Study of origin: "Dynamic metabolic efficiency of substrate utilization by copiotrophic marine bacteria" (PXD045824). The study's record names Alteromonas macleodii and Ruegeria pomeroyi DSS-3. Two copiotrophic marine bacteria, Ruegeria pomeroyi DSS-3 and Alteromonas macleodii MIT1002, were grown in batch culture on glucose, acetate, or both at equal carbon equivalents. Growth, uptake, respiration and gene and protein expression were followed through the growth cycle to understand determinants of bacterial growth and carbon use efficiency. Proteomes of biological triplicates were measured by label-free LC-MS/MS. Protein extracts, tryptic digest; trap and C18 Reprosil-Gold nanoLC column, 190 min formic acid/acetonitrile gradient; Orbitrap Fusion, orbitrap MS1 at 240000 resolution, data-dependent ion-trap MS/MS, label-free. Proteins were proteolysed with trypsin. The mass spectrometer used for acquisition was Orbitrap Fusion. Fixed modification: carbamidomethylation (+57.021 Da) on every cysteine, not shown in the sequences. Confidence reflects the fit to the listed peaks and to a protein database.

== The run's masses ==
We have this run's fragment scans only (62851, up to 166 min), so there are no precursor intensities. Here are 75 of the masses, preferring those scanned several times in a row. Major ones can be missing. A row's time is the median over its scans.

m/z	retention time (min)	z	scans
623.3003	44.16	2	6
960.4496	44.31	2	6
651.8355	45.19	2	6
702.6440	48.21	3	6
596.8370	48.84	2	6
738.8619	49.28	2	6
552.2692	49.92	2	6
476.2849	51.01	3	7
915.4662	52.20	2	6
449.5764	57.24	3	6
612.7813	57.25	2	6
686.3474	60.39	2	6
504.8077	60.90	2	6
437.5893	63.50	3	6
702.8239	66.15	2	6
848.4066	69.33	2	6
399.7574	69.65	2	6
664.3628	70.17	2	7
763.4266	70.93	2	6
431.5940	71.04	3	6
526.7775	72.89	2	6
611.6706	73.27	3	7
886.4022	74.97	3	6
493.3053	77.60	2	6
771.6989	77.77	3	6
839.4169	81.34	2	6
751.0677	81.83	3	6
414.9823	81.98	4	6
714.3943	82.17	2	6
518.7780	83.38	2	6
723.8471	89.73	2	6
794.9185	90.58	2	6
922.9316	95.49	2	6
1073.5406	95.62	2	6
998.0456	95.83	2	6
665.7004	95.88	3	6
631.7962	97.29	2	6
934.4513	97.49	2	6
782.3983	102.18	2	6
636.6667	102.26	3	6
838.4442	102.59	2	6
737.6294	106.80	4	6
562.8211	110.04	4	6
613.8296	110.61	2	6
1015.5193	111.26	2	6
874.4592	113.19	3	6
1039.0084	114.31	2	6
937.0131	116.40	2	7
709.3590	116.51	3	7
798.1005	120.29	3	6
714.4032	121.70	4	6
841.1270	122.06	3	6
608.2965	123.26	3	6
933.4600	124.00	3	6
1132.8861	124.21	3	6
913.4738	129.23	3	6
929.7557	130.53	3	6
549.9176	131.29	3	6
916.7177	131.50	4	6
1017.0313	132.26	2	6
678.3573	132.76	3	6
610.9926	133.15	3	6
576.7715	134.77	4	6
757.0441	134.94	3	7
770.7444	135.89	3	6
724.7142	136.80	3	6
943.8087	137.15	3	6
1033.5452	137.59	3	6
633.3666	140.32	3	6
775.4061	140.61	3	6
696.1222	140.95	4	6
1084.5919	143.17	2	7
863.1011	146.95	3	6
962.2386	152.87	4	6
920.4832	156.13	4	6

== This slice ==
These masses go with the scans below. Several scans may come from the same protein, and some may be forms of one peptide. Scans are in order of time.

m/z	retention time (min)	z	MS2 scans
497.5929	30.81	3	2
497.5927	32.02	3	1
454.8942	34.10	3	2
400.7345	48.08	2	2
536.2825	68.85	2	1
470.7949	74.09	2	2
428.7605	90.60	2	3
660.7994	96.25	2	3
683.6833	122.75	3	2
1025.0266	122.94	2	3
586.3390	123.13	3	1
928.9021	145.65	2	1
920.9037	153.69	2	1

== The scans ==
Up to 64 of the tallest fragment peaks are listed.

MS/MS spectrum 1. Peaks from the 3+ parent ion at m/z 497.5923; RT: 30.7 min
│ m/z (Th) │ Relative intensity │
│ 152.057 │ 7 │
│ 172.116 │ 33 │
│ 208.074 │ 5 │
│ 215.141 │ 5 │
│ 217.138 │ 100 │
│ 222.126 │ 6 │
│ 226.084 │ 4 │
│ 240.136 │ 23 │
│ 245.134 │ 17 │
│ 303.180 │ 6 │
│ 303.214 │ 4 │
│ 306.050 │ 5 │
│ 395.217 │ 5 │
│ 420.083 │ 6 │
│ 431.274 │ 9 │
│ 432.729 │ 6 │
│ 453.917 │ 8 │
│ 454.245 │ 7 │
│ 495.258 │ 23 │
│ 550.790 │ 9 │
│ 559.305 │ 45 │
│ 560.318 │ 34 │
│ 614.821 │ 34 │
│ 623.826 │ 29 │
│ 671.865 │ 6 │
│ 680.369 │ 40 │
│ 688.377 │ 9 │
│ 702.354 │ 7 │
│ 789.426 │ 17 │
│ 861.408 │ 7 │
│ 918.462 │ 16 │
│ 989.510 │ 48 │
Putative peptide: MLEKAETQEQRK (secure)
Ion assignments: {"303.21": "y2", "431.27": "y3", "560.32": "y4", "688.38": "y5", "789.43": "y6", "395.22": "y6(2+)", "918.46": "y7", "989.51": "y8", "495.26": "y8(2+)", "559.31": "y9(2+)", "623.83": "y10(2+)", "680.37": "y11(2+)", "453.92": "y11(3+)", "245.13": "b2", "702.35": "b6", "550.79": "y9-NH3(2+)", "614.82": "y10-H2O(2+)", "217.14": "a2"}

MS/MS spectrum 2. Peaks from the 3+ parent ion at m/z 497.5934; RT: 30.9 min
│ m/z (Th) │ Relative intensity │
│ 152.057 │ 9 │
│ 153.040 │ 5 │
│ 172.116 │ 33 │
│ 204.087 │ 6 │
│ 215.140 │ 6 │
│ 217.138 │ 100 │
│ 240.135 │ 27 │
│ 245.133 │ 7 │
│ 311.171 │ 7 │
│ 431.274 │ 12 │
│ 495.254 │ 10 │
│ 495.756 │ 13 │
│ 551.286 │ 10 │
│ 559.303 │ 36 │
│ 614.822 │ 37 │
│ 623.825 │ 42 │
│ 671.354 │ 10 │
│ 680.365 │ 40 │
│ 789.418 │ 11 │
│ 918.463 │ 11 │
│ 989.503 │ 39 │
Same precursor as scan 1 and at about the same time. Shared peaks include scan 1's y3, y6, y7, y8, y8(2+), y9(2+), y10(2+) and y11(2+).
Putative peptide: MLEKAETQEQRK (secure)
Ion assignments: {"431.27": "y3", "789.42": "y6", "918.46": "y7", "989.50": "y8", "495.25": "y8(2+)", "559.30": "y9(2+)", "623.83": "y10(2+)", "680.37": "y11(2+)", "245.13": "b2", "671.35": "y5-NH3", "614.82": "y10-H2O(2+)", "217.14": "a2"}

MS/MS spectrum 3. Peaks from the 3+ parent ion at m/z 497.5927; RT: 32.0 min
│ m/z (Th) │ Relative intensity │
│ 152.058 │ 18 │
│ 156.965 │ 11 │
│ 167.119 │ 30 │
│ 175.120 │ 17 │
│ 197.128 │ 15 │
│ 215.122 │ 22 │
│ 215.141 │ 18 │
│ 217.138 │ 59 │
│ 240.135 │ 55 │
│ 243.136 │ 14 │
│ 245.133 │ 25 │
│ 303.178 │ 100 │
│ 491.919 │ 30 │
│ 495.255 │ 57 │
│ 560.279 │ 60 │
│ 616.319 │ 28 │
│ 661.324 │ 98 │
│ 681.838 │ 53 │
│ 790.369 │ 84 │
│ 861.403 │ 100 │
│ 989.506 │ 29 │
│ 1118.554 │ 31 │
Putative peptide: KMLEKAETQEQR (secure)
Ion assignments: {"175.12": "y1", "303.18": "y2", "560.28": "y4", "661.32": "y5", "790.37": "y6", "861.40": "y7", "989.51": "y8", "495.26": "y8(2+)", "1118.55": "y9", "616.32": "y10(2+)", "681.84": "y11(2+)", "491.92": "parent-NH3(3+)", "215.14": "internal LE-CO", "217.14": "internal ML-CO", "243.14": "internal LE", "245.13": "internal ML"}

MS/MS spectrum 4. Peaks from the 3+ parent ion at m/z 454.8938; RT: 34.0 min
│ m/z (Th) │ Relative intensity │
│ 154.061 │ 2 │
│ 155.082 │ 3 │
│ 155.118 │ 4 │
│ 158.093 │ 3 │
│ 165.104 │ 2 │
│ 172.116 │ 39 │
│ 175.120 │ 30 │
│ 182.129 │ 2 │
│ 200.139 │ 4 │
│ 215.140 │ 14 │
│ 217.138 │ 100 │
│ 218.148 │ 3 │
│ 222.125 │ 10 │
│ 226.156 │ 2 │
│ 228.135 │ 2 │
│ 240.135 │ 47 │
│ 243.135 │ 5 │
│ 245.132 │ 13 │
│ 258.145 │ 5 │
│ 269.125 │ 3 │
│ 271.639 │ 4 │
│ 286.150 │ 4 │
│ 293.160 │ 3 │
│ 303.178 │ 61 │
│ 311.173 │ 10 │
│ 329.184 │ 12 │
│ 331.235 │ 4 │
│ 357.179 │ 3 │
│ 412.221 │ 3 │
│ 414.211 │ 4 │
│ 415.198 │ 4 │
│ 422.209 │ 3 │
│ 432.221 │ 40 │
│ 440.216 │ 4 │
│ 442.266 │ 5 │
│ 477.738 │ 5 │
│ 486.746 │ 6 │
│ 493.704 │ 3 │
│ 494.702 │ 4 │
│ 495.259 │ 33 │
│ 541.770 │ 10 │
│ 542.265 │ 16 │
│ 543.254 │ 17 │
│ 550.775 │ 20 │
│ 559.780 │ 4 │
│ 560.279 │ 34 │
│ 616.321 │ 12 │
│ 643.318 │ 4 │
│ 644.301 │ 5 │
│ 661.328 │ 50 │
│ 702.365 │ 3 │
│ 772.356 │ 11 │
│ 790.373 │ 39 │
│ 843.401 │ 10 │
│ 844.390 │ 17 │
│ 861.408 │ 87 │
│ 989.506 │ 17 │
Compared with scan 1, this peptide measures about 128.10 Da lighter. Recurring here: that scan's b2. Shifted by that mass: scan 1's y2 to 175.12 (y1 here), y3 to 303.18 (y2 here), y4 to 432.22 (y3 here), y5 to 560.28 (y4 here), y6 to 661.33 (y5 here).
Putative peptide: MLEKAETQEQR (secure)
Ion assignments: {"175.12": "y1", "303.18": "y2", "432.22": "y3", "560.28": "y4", "661.33": "y5", "790.37": "y6", "861.41": "y7", "989.51": "y8", "495.26": "y8(2+)", "559.78": "y9(2+)", "616.32": "y10(2+)", "245.13": "b2", "158.09": "y1-NH3", "286.15": "y2-NH3", "414.21": "y3-H2O", "415.20": "y3-NH3", "542.27": "y4-H2O", "543.25": "y4-NH3", "271.64": "y4-H2O(2+)", "643.32": "y5-H2O", "644.30": "y5-NH3", "772.36": "y6-H2O", "843.40": "y7-H2O", "844.39": "y7-NH3", "422.21": "y7-H2O(2+)", "486.75": "y8-NH3(2+)", "550.78": "y9-H2O(2+)", "217.14": "a2", "200.14": "internal KA", "215.14": "internal LE-CO", "240.14": "internal EK-H2O", "243.14": "internal LE", "258.15": "internal EK", "311.17": "internal EKA-H2O", "329.18": "internal EKA", "442.27": "internal LEKA"}

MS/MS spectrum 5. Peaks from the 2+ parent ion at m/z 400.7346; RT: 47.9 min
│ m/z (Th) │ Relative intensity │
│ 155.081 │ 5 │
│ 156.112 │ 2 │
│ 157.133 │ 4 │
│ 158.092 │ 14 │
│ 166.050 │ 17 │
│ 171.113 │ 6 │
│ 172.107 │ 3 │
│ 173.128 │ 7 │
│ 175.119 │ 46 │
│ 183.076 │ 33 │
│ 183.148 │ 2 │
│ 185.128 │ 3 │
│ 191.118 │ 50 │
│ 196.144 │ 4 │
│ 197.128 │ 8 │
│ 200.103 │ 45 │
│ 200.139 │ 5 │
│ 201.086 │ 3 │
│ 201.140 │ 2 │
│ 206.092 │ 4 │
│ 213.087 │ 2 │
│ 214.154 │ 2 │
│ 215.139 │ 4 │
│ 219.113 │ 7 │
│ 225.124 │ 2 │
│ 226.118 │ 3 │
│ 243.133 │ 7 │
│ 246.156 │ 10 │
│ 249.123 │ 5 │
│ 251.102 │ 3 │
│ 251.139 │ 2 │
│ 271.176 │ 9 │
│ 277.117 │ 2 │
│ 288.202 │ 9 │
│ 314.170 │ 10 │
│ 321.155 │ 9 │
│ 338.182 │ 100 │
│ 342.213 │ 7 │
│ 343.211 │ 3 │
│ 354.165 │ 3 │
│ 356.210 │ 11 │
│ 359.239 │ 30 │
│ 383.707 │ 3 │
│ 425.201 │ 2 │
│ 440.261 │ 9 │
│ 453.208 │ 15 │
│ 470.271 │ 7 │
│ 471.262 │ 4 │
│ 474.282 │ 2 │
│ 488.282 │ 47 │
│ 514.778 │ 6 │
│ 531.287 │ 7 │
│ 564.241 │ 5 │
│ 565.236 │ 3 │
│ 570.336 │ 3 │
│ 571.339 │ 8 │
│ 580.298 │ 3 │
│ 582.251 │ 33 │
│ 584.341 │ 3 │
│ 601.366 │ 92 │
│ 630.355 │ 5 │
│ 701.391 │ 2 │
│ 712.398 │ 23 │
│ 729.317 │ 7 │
Putative peptide: AQIEALR (secure)
Ion assignments: {"175.12": "y1", "288.20": "y2", "359.24": "y3", "488.28": "y4", "601.37": "y5", "200.10": "b2", "158.09": "y1-NH3", "271.18": "y2-NH3", "342.21": "y3-NH3", "470.27": "y4-H2O", "584.34": "y5-NH3", "712.40": "y6-NH3", "356.21": "y6-H2O(2+)", "183.08": "b2-NH3", "425.20": "b4-NH3", "172.11": "a2", "157.13": "internal AL-CO", "185.13": "internal AL", "201.09": "internal EA", "215.14": "internal IE-CO", "225.12": "internal IE-H2O", "243.13": "internal IE", "314.17": "internal IEA"}

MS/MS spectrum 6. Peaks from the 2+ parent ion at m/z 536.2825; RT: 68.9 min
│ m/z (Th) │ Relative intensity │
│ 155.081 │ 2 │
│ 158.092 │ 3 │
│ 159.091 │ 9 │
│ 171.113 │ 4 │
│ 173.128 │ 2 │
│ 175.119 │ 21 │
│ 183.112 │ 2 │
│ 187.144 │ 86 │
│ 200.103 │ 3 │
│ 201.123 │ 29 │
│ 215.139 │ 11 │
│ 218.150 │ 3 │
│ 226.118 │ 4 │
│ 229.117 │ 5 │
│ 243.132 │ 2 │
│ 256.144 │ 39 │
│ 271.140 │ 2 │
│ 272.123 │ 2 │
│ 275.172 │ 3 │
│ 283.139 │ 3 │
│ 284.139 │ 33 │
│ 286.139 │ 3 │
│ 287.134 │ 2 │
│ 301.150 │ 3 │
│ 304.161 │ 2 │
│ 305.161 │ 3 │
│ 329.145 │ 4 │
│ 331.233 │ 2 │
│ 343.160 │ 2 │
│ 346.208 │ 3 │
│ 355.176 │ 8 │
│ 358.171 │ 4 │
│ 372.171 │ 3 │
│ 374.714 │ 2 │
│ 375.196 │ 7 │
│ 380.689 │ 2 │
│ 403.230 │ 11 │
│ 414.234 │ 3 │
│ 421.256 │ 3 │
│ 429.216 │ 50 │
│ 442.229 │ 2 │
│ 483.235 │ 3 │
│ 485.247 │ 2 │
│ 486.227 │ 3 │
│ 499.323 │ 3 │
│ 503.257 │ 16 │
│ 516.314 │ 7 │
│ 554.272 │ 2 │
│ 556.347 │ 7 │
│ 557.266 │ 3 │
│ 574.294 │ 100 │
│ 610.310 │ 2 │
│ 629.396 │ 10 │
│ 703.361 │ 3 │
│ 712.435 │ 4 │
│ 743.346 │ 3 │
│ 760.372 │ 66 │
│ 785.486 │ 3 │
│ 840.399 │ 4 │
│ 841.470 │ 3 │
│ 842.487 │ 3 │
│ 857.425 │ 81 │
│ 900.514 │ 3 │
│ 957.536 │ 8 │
Putative peptide: TIPWAQAER (secure)
Ion assignments: {"175.12": "y1", "304.16": "y2", "375.20": "y3", "503.26": "y4", "574.29": "y5", "760.37": "y6", "380.69": "y6(2+)", "857.43": "y7", "429.22": "y7(2+)", "215.14": "b2", "158.09": "y1-NH3", "287.13": "y2-NH3", "358.17": "y3-NH3", "485.25": "y4-H2O", "486.23": "y4-NH3", "557.27": "y5-NH3", "743.35": "y6-NH3", "840.40": "y7-NH3", "187.14": "a2", "200.10": "internal AQ", "256.14": "internal PW-CO", "271.14": "internal AQA", "284.14": "internal PW", "329.15": "internal QAE", "355.18": "internal PWA", "483.24": "internal PWAQ", "554.27": "internal PWAQA", "159.09": "W immonium"}
Apparently also in the isolation window: IGDGVLIGAGAK [z=2] - b2 171.11, y2 218.15, y3 275.17, b3 286.14, b4 343.16, y4 346.21, y5 403.23, b5 442.23, y6 516.31, y7 629.40, y9 785.49, y10 900.51, y11 957.54

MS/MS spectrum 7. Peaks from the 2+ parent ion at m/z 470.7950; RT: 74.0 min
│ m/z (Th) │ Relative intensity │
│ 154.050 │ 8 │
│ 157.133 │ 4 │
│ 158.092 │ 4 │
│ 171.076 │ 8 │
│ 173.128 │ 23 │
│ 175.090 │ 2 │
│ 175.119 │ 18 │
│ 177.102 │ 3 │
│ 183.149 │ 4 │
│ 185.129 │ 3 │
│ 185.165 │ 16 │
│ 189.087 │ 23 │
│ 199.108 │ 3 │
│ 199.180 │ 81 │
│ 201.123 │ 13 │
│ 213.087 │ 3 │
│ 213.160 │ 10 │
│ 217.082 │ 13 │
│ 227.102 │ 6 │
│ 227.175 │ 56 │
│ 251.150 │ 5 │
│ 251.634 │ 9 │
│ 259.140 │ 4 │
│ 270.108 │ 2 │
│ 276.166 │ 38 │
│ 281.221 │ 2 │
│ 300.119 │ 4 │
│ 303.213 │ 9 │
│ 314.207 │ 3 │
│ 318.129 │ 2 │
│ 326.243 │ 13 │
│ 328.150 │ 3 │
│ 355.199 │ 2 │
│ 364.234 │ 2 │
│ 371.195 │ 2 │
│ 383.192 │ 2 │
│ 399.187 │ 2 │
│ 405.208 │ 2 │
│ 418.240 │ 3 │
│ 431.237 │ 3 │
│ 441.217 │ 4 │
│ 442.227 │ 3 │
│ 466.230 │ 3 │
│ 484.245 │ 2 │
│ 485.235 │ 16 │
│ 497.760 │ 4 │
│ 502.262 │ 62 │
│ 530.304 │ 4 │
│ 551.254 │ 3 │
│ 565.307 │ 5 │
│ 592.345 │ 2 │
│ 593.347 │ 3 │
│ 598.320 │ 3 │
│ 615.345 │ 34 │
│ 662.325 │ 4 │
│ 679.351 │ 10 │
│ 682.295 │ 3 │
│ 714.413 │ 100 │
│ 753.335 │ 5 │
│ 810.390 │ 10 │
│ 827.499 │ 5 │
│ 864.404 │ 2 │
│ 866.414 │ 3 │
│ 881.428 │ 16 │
Putative peptide: LIVLPETR (secure)
Ion assignments: {"175.12": "y1", "276.17": "y2", "405.21": "y3", "502.26": "y4", "251.63": "y4(2+)", "615.35": "y5", "714.41": "y6", "827.50": "y7", "227.18": "b2", "326.24": "b3", "158.09": "y1-NH3", "259.14": "y2-NH3", "485.24": "y4-NH3", "598.32": "y5-NH3", "199.18": "a2", "185.17": "internal IV-CO", "199.11": "internal PE-CO", "213.16": "internal IV", "227.10": "internal PE", "328.15": "internal PET"}
Apparently also in the isolation window: IHILDVGQVQQR [z=3] - b2 251.15, b3 364.23, y3 431.24, y4 530.30, b5 592.35

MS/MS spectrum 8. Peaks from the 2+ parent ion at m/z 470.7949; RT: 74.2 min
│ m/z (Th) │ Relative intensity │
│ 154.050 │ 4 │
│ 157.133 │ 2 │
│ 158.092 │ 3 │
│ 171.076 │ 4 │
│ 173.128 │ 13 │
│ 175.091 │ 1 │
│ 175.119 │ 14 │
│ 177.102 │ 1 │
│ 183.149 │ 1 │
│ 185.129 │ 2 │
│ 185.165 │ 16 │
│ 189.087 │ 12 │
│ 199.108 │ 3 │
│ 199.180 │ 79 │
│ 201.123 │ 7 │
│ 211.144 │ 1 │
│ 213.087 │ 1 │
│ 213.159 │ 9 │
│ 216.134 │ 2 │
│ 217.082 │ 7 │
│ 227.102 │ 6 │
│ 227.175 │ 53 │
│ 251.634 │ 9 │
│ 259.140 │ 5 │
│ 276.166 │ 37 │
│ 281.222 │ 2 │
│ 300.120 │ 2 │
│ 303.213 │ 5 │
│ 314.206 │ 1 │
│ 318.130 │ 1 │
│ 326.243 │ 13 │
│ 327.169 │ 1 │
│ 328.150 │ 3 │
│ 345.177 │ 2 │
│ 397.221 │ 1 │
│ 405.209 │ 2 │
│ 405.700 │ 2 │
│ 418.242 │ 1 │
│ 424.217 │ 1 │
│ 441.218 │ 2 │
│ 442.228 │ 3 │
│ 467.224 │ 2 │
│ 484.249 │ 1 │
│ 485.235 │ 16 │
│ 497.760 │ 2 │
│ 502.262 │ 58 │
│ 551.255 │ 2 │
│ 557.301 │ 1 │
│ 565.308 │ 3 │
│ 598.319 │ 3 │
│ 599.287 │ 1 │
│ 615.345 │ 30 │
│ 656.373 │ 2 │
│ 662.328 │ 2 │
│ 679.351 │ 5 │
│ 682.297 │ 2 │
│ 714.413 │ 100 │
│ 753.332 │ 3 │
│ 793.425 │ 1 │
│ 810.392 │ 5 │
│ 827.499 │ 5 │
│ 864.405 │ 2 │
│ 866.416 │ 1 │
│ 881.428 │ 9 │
The same precursor as scan 7 and at about the same time. The peaks in common include that scan's y1, y2, y3, y4, y4(2+), y5, y6 and y7.
Putative peptide: LIVLPETR (secure)
Ion assignments: {"175.12": "y1", "276.17": "y2", "405.21": "y3", "502.26": "y4", "251.63": "y4(2+)", "615.35": "y5", "714.41": "y6", "827.50": "y7", "227.18": "b2", "326.24": "b3", "158.09": "y1-NH3", "259.14": "y2-NH3", "484.25": "y4-H2O", "485.24": "y4-NH3", "598.32": "y5-NH3", "199.18": "a2", "183.15": "internal LP-CO", "185.17": "internal IV-CO", "199.11": "internal PE-CO", "211.14": "internal LP", "213.16": "internal IV", "227.10": "internal PE", "328.15": "internal PET"}

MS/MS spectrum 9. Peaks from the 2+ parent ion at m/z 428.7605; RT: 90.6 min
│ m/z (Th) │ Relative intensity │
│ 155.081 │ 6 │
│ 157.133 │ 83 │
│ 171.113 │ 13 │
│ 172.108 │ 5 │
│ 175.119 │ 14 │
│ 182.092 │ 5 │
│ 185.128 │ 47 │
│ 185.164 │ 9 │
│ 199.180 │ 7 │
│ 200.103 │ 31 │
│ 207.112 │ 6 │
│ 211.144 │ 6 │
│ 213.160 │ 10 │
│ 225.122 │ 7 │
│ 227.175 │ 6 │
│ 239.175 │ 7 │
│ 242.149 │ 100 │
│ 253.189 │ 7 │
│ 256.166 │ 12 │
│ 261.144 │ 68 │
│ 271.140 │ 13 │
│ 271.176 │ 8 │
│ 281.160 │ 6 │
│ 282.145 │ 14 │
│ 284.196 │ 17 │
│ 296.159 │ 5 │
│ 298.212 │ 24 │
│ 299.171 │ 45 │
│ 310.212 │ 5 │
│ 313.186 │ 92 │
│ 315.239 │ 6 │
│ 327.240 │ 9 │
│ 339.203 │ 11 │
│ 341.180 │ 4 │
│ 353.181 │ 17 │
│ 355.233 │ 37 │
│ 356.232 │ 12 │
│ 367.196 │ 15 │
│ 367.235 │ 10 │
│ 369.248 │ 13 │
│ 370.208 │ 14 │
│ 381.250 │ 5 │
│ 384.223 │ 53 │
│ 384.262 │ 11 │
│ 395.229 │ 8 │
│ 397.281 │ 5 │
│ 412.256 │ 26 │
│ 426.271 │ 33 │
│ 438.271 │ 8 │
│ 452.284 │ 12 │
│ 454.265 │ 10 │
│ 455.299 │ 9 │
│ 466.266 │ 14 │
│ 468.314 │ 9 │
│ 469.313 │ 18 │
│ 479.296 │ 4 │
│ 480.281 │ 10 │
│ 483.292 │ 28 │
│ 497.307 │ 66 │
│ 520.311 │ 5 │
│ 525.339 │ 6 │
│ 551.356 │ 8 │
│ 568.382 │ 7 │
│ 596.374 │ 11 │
Putative peptide: AIIQAVIE (secure)
Ion assignments: {"261.14": "y2", "185.13": "b2", "298.21": "b3", "426.27": "b4", "497.31": "b5", "596.37": "b6", "479.30": "b5-H2O", "480.28": "b5-NH3", "157.13": "a2", "469.31": "a5", "568.38": "a6", "284.20": "internal AVI", "299.17": "internal QAV", "313.19": "internal IQA", "355.23": "internal IIQ", "412.26": "internal IQAV"}

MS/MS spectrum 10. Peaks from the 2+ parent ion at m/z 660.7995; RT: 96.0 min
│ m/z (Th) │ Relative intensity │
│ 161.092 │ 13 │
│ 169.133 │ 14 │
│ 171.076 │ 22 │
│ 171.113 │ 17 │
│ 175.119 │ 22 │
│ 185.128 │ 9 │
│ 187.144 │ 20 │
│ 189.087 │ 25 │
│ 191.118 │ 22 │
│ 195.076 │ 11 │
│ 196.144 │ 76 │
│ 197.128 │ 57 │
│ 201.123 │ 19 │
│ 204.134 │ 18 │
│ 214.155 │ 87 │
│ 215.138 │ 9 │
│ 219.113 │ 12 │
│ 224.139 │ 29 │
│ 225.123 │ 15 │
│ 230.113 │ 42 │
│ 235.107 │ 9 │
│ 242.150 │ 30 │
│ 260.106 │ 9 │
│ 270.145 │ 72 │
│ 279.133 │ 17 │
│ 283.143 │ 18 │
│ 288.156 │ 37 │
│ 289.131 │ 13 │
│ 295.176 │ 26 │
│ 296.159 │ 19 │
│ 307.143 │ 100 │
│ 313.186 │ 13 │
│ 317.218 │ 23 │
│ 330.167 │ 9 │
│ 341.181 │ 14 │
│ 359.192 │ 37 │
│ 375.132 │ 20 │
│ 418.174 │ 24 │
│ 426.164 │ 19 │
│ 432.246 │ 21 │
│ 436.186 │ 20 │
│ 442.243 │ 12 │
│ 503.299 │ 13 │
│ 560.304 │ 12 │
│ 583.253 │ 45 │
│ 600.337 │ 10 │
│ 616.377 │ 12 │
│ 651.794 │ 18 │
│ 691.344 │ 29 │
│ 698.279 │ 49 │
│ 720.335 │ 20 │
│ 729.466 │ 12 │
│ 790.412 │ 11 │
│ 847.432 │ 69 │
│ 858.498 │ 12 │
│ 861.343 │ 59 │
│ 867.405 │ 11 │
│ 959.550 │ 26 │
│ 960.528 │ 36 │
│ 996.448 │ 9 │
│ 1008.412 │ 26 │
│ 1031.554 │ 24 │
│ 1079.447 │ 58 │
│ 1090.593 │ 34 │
Putative peptide: QIAFYDFECK (secure)
Ion assignments: {"307.14": "y2", "436.19": "y3", "583.25": "y4", "698.28": "y5", "861.34": "y6", "1008.41": "y7", "1079.45": "y8", "242.15": "b2", "313.19": "b3", "289.13": "y2-H2O", "418.17": "y3-H2O", "224.14": "b2-H2O", "225.12": "b2-NH3", "295.18": "b3-H2O", "296.16": "b3-NH3", "442.24": "b4-H2O", "720.34": "b6-H2O", "867.41": "b7-H2O", "996.45": "b8-H2O", "214.16": "a2", "651.79": "parent-H2O(2+)", "426.16": "internal FYD"}
Apparently also in the isolation window: STVALGVMQDLGK [z=2] - b2 189.09, y2 204.13, b3 288.16, y3 317.22, b4 359.19, y4 432.25, y5 560.30, y6 691.34, y7 790.41, y8 847.43, y10 1031.55

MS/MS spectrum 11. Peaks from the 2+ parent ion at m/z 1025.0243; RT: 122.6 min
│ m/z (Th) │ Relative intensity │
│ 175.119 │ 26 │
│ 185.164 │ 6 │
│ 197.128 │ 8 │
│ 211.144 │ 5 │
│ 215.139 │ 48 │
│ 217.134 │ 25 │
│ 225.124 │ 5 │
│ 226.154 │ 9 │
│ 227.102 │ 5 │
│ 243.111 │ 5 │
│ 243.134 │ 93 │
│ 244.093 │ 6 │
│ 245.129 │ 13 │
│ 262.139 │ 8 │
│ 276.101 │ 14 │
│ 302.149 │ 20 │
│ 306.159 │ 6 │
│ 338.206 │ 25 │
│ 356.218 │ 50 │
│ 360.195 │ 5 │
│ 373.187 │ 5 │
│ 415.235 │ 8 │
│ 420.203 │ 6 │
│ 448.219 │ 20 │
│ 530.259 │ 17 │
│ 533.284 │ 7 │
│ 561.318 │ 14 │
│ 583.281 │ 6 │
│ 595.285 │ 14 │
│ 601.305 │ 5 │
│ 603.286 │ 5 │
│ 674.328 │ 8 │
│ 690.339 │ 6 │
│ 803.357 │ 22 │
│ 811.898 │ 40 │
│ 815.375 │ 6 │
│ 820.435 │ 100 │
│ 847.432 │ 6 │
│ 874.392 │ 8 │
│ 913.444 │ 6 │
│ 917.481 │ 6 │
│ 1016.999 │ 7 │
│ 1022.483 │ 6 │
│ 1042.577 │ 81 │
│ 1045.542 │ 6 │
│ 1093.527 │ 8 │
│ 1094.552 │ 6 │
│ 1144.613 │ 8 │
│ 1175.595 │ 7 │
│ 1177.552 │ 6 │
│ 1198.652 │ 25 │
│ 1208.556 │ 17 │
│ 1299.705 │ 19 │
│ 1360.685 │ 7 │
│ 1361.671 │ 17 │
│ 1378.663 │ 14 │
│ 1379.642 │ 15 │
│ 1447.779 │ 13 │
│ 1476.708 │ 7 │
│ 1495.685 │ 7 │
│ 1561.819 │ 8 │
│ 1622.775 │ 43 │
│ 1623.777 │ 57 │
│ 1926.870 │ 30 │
Putative peptide: ELLAPFGLDASDPKFWDK (secure)
Ion assignments: {"262.14": "y2", "448.22": "y3", "595.29": "y4", "820.44": "y6", "1093.53": "y9", "1208.56": "y10", "1378.66": "y12", "1622.78": "y14", "811.90": "y14(2+)", "243.13": "b2", "356.22": "b3", "225.12": "b2-H2O", "338.21": "b3-H2O", "215.14": "a2", "217.13": "internal PF-CO", "226.15": "internal PK", "245.13": "internal PF", "302.15": "internal PFG", "373.19": "internal APFG", "415.24": "internal PFGL", "530.26": "internal PFGLD", "674.33": "internal PKFWD", "1623.78": "y14 iso1"}
Apparently also in the isolation window: VLM[Oxidation]QDFTGVPAVVDLAAMR [z=2] - y1 175.12, y2 306.16, b3 360.20, y5 561.32, y10 1042.58, y12 1198.65, y13 1299.71

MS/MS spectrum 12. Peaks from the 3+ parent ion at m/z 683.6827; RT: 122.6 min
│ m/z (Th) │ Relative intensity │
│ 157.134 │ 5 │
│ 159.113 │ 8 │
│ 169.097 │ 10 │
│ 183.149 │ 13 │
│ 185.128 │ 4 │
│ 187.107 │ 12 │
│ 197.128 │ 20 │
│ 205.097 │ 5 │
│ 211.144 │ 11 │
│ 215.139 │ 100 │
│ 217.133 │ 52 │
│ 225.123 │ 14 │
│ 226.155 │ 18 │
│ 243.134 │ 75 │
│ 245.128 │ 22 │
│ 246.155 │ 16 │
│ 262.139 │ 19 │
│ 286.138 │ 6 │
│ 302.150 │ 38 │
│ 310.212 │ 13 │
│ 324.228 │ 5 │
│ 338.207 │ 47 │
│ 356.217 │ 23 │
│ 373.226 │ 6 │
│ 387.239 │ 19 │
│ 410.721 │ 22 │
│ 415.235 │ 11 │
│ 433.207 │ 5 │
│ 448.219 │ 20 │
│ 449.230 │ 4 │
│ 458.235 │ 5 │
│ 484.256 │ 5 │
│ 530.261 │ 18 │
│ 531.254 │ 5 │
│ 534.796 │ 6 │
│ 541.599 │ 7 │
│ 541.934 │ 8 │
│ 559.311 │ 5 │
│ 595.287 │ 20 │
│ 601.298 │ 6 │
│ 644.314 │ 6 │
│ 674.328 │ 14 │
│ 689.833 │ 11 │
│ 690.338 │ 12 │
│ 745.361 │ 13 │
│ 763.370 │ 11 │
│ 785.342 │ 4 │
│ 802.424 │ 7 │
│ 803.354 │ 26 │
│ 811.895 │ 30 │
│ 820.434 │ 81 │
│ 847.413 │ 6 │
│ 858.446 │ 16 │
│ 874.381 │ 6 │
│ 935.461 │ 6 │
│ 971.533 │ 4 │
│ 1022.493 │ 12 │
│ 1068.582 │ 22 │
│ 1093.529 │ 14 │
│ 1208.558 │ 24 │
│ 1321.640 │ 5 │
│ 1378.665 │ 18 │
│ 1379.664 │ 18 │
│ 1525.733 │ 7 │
The same neutral mass as scan 11, at another charge and at about the same time. The peaks in common include that scan's y2, y3, y4, y6, y9, y10, y12 and y14(2+).
Putative peptide: ELLAPFGLDASDPKFWDK (secure)
Ion assignments: {"262.14": "y2", "448.22": "y3", "595.29": "y4", "820.43": "y6", "410.72": "y6(2+)", "935.46": "y7", "1022.49": "y8", "1093.53": "y9", "1208.56": "y10", "1321.64": "y11", "1378.67": "y12", "689.83": "y12(2+)", "1525.73": "y13", "763.37": "y13(2+)", "811.90": "y14(2+)", "847.41": "y15(2+)", "243.13": "b2", "356.22": "b3", "802.42": "y6-H2O", "225.12": "b2-H2O", "338.21": "b3-H2O", "215.14": "a2", "157.13": "internal LA-CO", "169.10": "internal AP", "185.13": "internal LA", "205.10": "internal FG", "217.13": "internal PF-CO", "226.16": "internal PK", "245.13": "internal PF", "286.14": "internal GLD", "302.15": "internal PFG", "415.24": "internal PFGL", "433.21": "internal FGLD", "530.26": "internal PFGLD", "601.30": "internal PFGLDA", "674.33": "internal PKFWD", "690.34": "y12(2+) iso1", "1379.66": "y12 iso1"}

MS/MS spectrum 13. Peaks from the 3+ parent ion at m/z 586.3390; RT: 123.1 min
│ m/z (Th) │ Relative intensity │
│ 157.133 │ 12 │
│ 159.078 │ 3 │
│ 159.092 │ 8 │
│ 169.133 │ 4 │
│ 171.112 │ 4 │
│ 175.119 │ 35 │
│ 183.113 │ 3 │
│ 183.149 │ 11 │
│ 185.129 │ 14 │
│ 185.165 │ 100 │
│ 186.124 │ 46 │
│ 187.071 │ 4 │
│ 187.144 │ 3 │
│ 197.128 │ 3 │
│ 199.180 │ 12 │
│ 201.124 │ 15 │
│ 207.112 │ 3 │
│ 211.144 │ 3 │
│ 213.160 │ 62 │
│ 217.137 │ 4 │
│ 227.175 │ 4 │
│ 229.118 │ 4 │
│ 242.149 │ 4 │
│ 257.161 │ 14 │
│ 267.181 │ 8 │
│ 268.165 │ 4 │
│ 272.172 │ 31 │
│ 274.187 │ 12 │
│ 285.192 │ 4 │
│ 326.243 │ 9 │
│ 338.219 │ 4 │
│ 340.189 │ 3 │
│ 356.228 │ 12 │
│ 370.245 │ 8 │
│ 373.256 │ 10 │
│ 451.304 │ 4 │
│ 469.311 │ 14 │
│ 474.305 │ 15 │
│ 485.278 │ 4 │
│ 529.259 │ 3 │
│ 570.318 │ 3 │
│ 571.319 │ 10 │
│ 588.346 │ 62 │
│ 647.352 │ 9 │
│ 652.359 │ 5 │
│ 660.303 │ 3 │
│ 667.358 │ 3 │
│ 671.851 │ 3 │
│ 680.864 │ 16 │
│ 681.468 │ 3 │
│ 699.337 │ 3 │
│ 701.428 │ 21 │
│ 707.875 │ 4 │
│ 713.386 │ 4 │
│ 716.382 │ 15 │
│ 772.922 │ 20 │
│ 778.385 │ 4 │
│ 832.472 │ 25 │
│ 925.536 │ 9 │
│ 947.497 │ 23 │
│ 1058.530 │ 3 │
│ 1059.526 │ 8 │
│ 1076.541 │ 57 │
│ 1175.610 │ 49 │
Putative peptide: VLLAGKVEDMINTVVR (secure)
Ion assignments: {"175.12": "y1", "274.19": "y2", "373.26": "y3", "474.31": "y4", "588.35": "y5", "701.43": "y6", "832.47": "y7", "947.50": "y8", "1076.54": "y9", "1175.61": "y10", "652.36": "y11(2+)", "680.86": "y12(2+)", "716.38": "y13(2+)", "772.92": "y14(2+)", "213.16": "b2", "326.24": "b3", "681.47": "b7", "925.54": "b9", "257.16": "y2-NH3", "356.23": "y3-NH3", "571.32": "y5-NH3", "1058.53": "y9-H2O", "1059.53": "y9-NH3", "707.88": "y13-NH3(2+)", "185.17": "a2", "157.13": "internal LA-CO", "183.11": "internal TV-H2O", "185.13": "internal LA", "186.12": "internal GK", "199.18": "internal LL-CO", "201.12": "internal TV", "227.18": "internal LL", "229.12": "internal VE", "242.15": "internal LAG", "285.19": "internal GKV", "370.25": "internal LAGK"}

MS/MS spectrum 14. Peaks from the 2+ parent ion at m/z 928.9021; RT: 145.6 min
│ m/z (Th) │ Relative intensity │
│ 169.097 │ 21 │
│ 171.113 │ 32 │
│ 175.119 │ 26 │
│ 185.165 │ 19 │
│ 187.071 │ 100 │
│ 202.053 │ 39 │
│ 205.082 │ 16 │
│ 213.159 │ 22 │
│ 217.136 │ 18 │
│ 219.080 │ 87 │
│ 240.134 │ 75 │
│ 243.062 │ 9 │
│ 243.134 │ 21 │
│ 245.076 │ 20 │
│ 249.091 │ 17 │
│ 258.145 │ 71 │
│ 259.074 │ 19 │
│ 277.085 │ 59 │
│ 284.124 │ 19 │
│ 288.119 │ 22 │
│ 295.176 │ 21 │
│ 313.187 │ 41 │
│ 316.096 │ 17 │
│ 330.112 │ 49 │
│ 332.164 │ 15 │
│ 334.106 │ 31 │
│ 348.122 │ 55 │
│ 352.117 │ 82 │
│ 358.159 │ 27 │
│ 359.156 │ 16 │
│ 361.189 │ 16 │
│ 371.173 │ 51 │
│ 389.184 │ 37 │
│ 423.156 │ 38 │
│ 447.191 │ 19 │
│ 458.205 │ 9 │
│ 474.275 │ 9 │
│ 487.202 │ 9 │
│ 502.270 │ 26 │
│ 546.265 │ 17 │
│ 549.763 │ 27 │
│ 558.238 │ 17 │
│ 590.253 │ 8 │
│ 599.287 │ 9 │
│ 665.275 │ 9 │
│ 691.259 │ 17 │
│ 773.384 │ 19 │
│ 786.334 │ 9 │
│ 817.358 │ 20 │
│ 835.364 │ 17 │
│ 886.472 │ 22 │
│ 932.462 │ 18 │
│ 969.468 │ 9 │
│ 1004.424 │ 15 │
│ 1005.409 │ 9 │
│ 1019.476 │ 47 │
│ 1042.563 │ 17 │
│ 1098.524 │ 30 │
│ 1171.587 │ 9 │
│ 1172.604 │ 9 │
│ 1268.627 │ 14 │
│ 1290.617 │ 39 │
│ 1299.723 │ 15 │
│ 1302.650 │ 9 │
Putative peptide: GLSMISDMIDELEAM[Oxidation]EG (secure)
Ion assignments: {"205.08": "y2", "352.12": "y3", "423.16": "y4", "665.28": "y6", "171.11": "b2", "258.15": "b3", "389.18": "b4", "502.27": "b5", "835.36": "b8", "187.07": "y2-H2O", "288.12": "y3-CH4SO", "334.11": "y3-H2O", "359.16": "y4-CH4SO", "1004.42": "y9-H2O", "240.13": "b3-H2O", "371.17": "b4-H2O", "817.36": "b8-H2O", "361.19": "a4", "474.28": "a5", "330.11": "internal EAM[Oxidation]-H2O", "332.16": "internal LSM", "348.12": "internal EAM[Oxidation]", "358.16": "internal IDE", "447.19": "internal MISD", "487.20": "internal DELE"}
Apparently also in the isolation window: AASRPVNDSAEVAQVGTISANGESEIGR [z=3] - y1 175.12, b10 969.47, y10 1019.48, b11 1098.52, b13 1268.63

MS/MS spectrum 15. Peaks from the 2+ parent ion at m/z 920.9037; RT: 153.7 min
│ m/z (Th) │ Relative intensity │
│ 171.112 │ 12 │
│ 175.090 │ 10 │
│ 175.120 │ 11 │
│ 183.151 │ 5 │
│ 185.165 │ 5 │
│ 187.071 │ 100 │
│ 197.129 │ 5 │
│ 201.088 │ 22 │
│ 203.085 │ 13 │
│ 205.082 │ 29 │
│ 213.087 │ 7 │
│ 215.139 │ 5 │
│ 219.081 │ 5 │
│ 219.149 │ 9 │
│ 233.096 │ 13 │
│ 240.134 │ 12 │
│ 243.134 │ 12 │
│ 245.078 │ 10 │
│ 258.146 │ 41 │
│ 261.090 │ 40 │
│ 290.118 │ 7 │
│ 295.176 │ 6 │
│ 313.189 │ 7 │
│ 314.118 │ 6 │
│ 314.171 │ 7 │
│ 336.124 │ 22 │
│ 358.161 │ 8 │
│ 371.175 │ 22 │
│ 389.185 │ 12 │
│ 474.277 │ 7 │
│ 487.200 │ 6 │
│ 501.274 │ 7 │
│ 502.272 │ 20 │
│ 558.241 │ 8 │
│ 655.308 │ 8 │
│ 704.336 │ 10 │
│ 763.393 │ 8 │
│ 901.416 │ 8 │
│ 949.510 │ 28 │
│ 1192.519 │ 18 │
Relative to scan 14, this peptide measures about 16.00 Da lighter. The peaks in common include that scan's b2, b3, b4, b5 and y2. Moved by the same mass: scan 14's y3 to 336.12.
Putative peptide: GLSMISDMIDELEAMEG (secure)
Ion assignments: {"205.08": "y2", "336.12": "y3", "171.11": "b2", "258.15": "b3", "389.19": "b4", "502.27": "b5", "704.34": "b7", "1192.52": "b11", "187.07": "y2-H2O", "240.13": "b3-H2O", "371.18": "b4-H2O", "474.28": "a5", "175.09": "internal AM-CO", "201.09": "internal EA", "203.09": "internal AM", "215.14": "internal EL-CO", "219.08": "internal SM", "233.10": "internal ME-CO", "243.13": "internal EL", "245.08": "internal DE", "261.09": "internal ME", "314.17": "internal LEA", "358.16": "internal IDE"}

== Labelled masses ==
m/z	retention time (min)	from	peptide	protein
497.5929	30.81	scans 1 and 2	MLEKAETQEQRK	pepF
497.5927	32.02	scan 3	KMLEKAETQEQR	pepF
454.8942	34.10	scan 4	MLEKAETQEQR	pepF
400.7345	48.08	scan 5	AQIEALR	Thiol:disulfide interchange protein, putative (Q5LXC1)
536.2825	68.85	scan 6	TIPWAQAER	pepF
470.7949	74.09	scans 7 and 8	LIVLPETR	Thiol:disulfide interchange protein, putative (Q5LXC1)
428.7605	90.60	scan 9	AIIQAVIE	Thiol:disulfide interchange protein, putative (Q5LXC1)
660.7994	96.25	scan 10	QIAFYDFECK	pepF
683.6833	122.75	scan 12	ELLAPFGLDASDPKFWDK	pepF
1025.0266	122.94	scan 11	ELLAPFGLDASDPKFWDK	pepF
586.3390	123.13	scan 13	VLLAGKVEDMINTVVR	pepF
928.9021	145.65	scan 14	GLSMISDMIDELEAM[Oxidation]EG	pepF
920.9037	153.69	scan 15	GLSMISDMIDELEAMEG	pepF

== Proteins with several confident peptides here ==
- Scans 1, 2, 3, 4, 6, 10, 11, 12, 13, 14 and 15: 8 peptides of Oligoendopeptidase F (pepF, Q5LTK1). These scans cover residues 323-331, 438-476 and 572-606 of its 606 residues.
- Scans 5, 7, 8 and 9: 3 peptides of Thiol:disulfide interchange protein, putative (SPO0331, Q5LXC1). These scans cover residues 28-34, 41-48 and 180-187 of its 187 residues.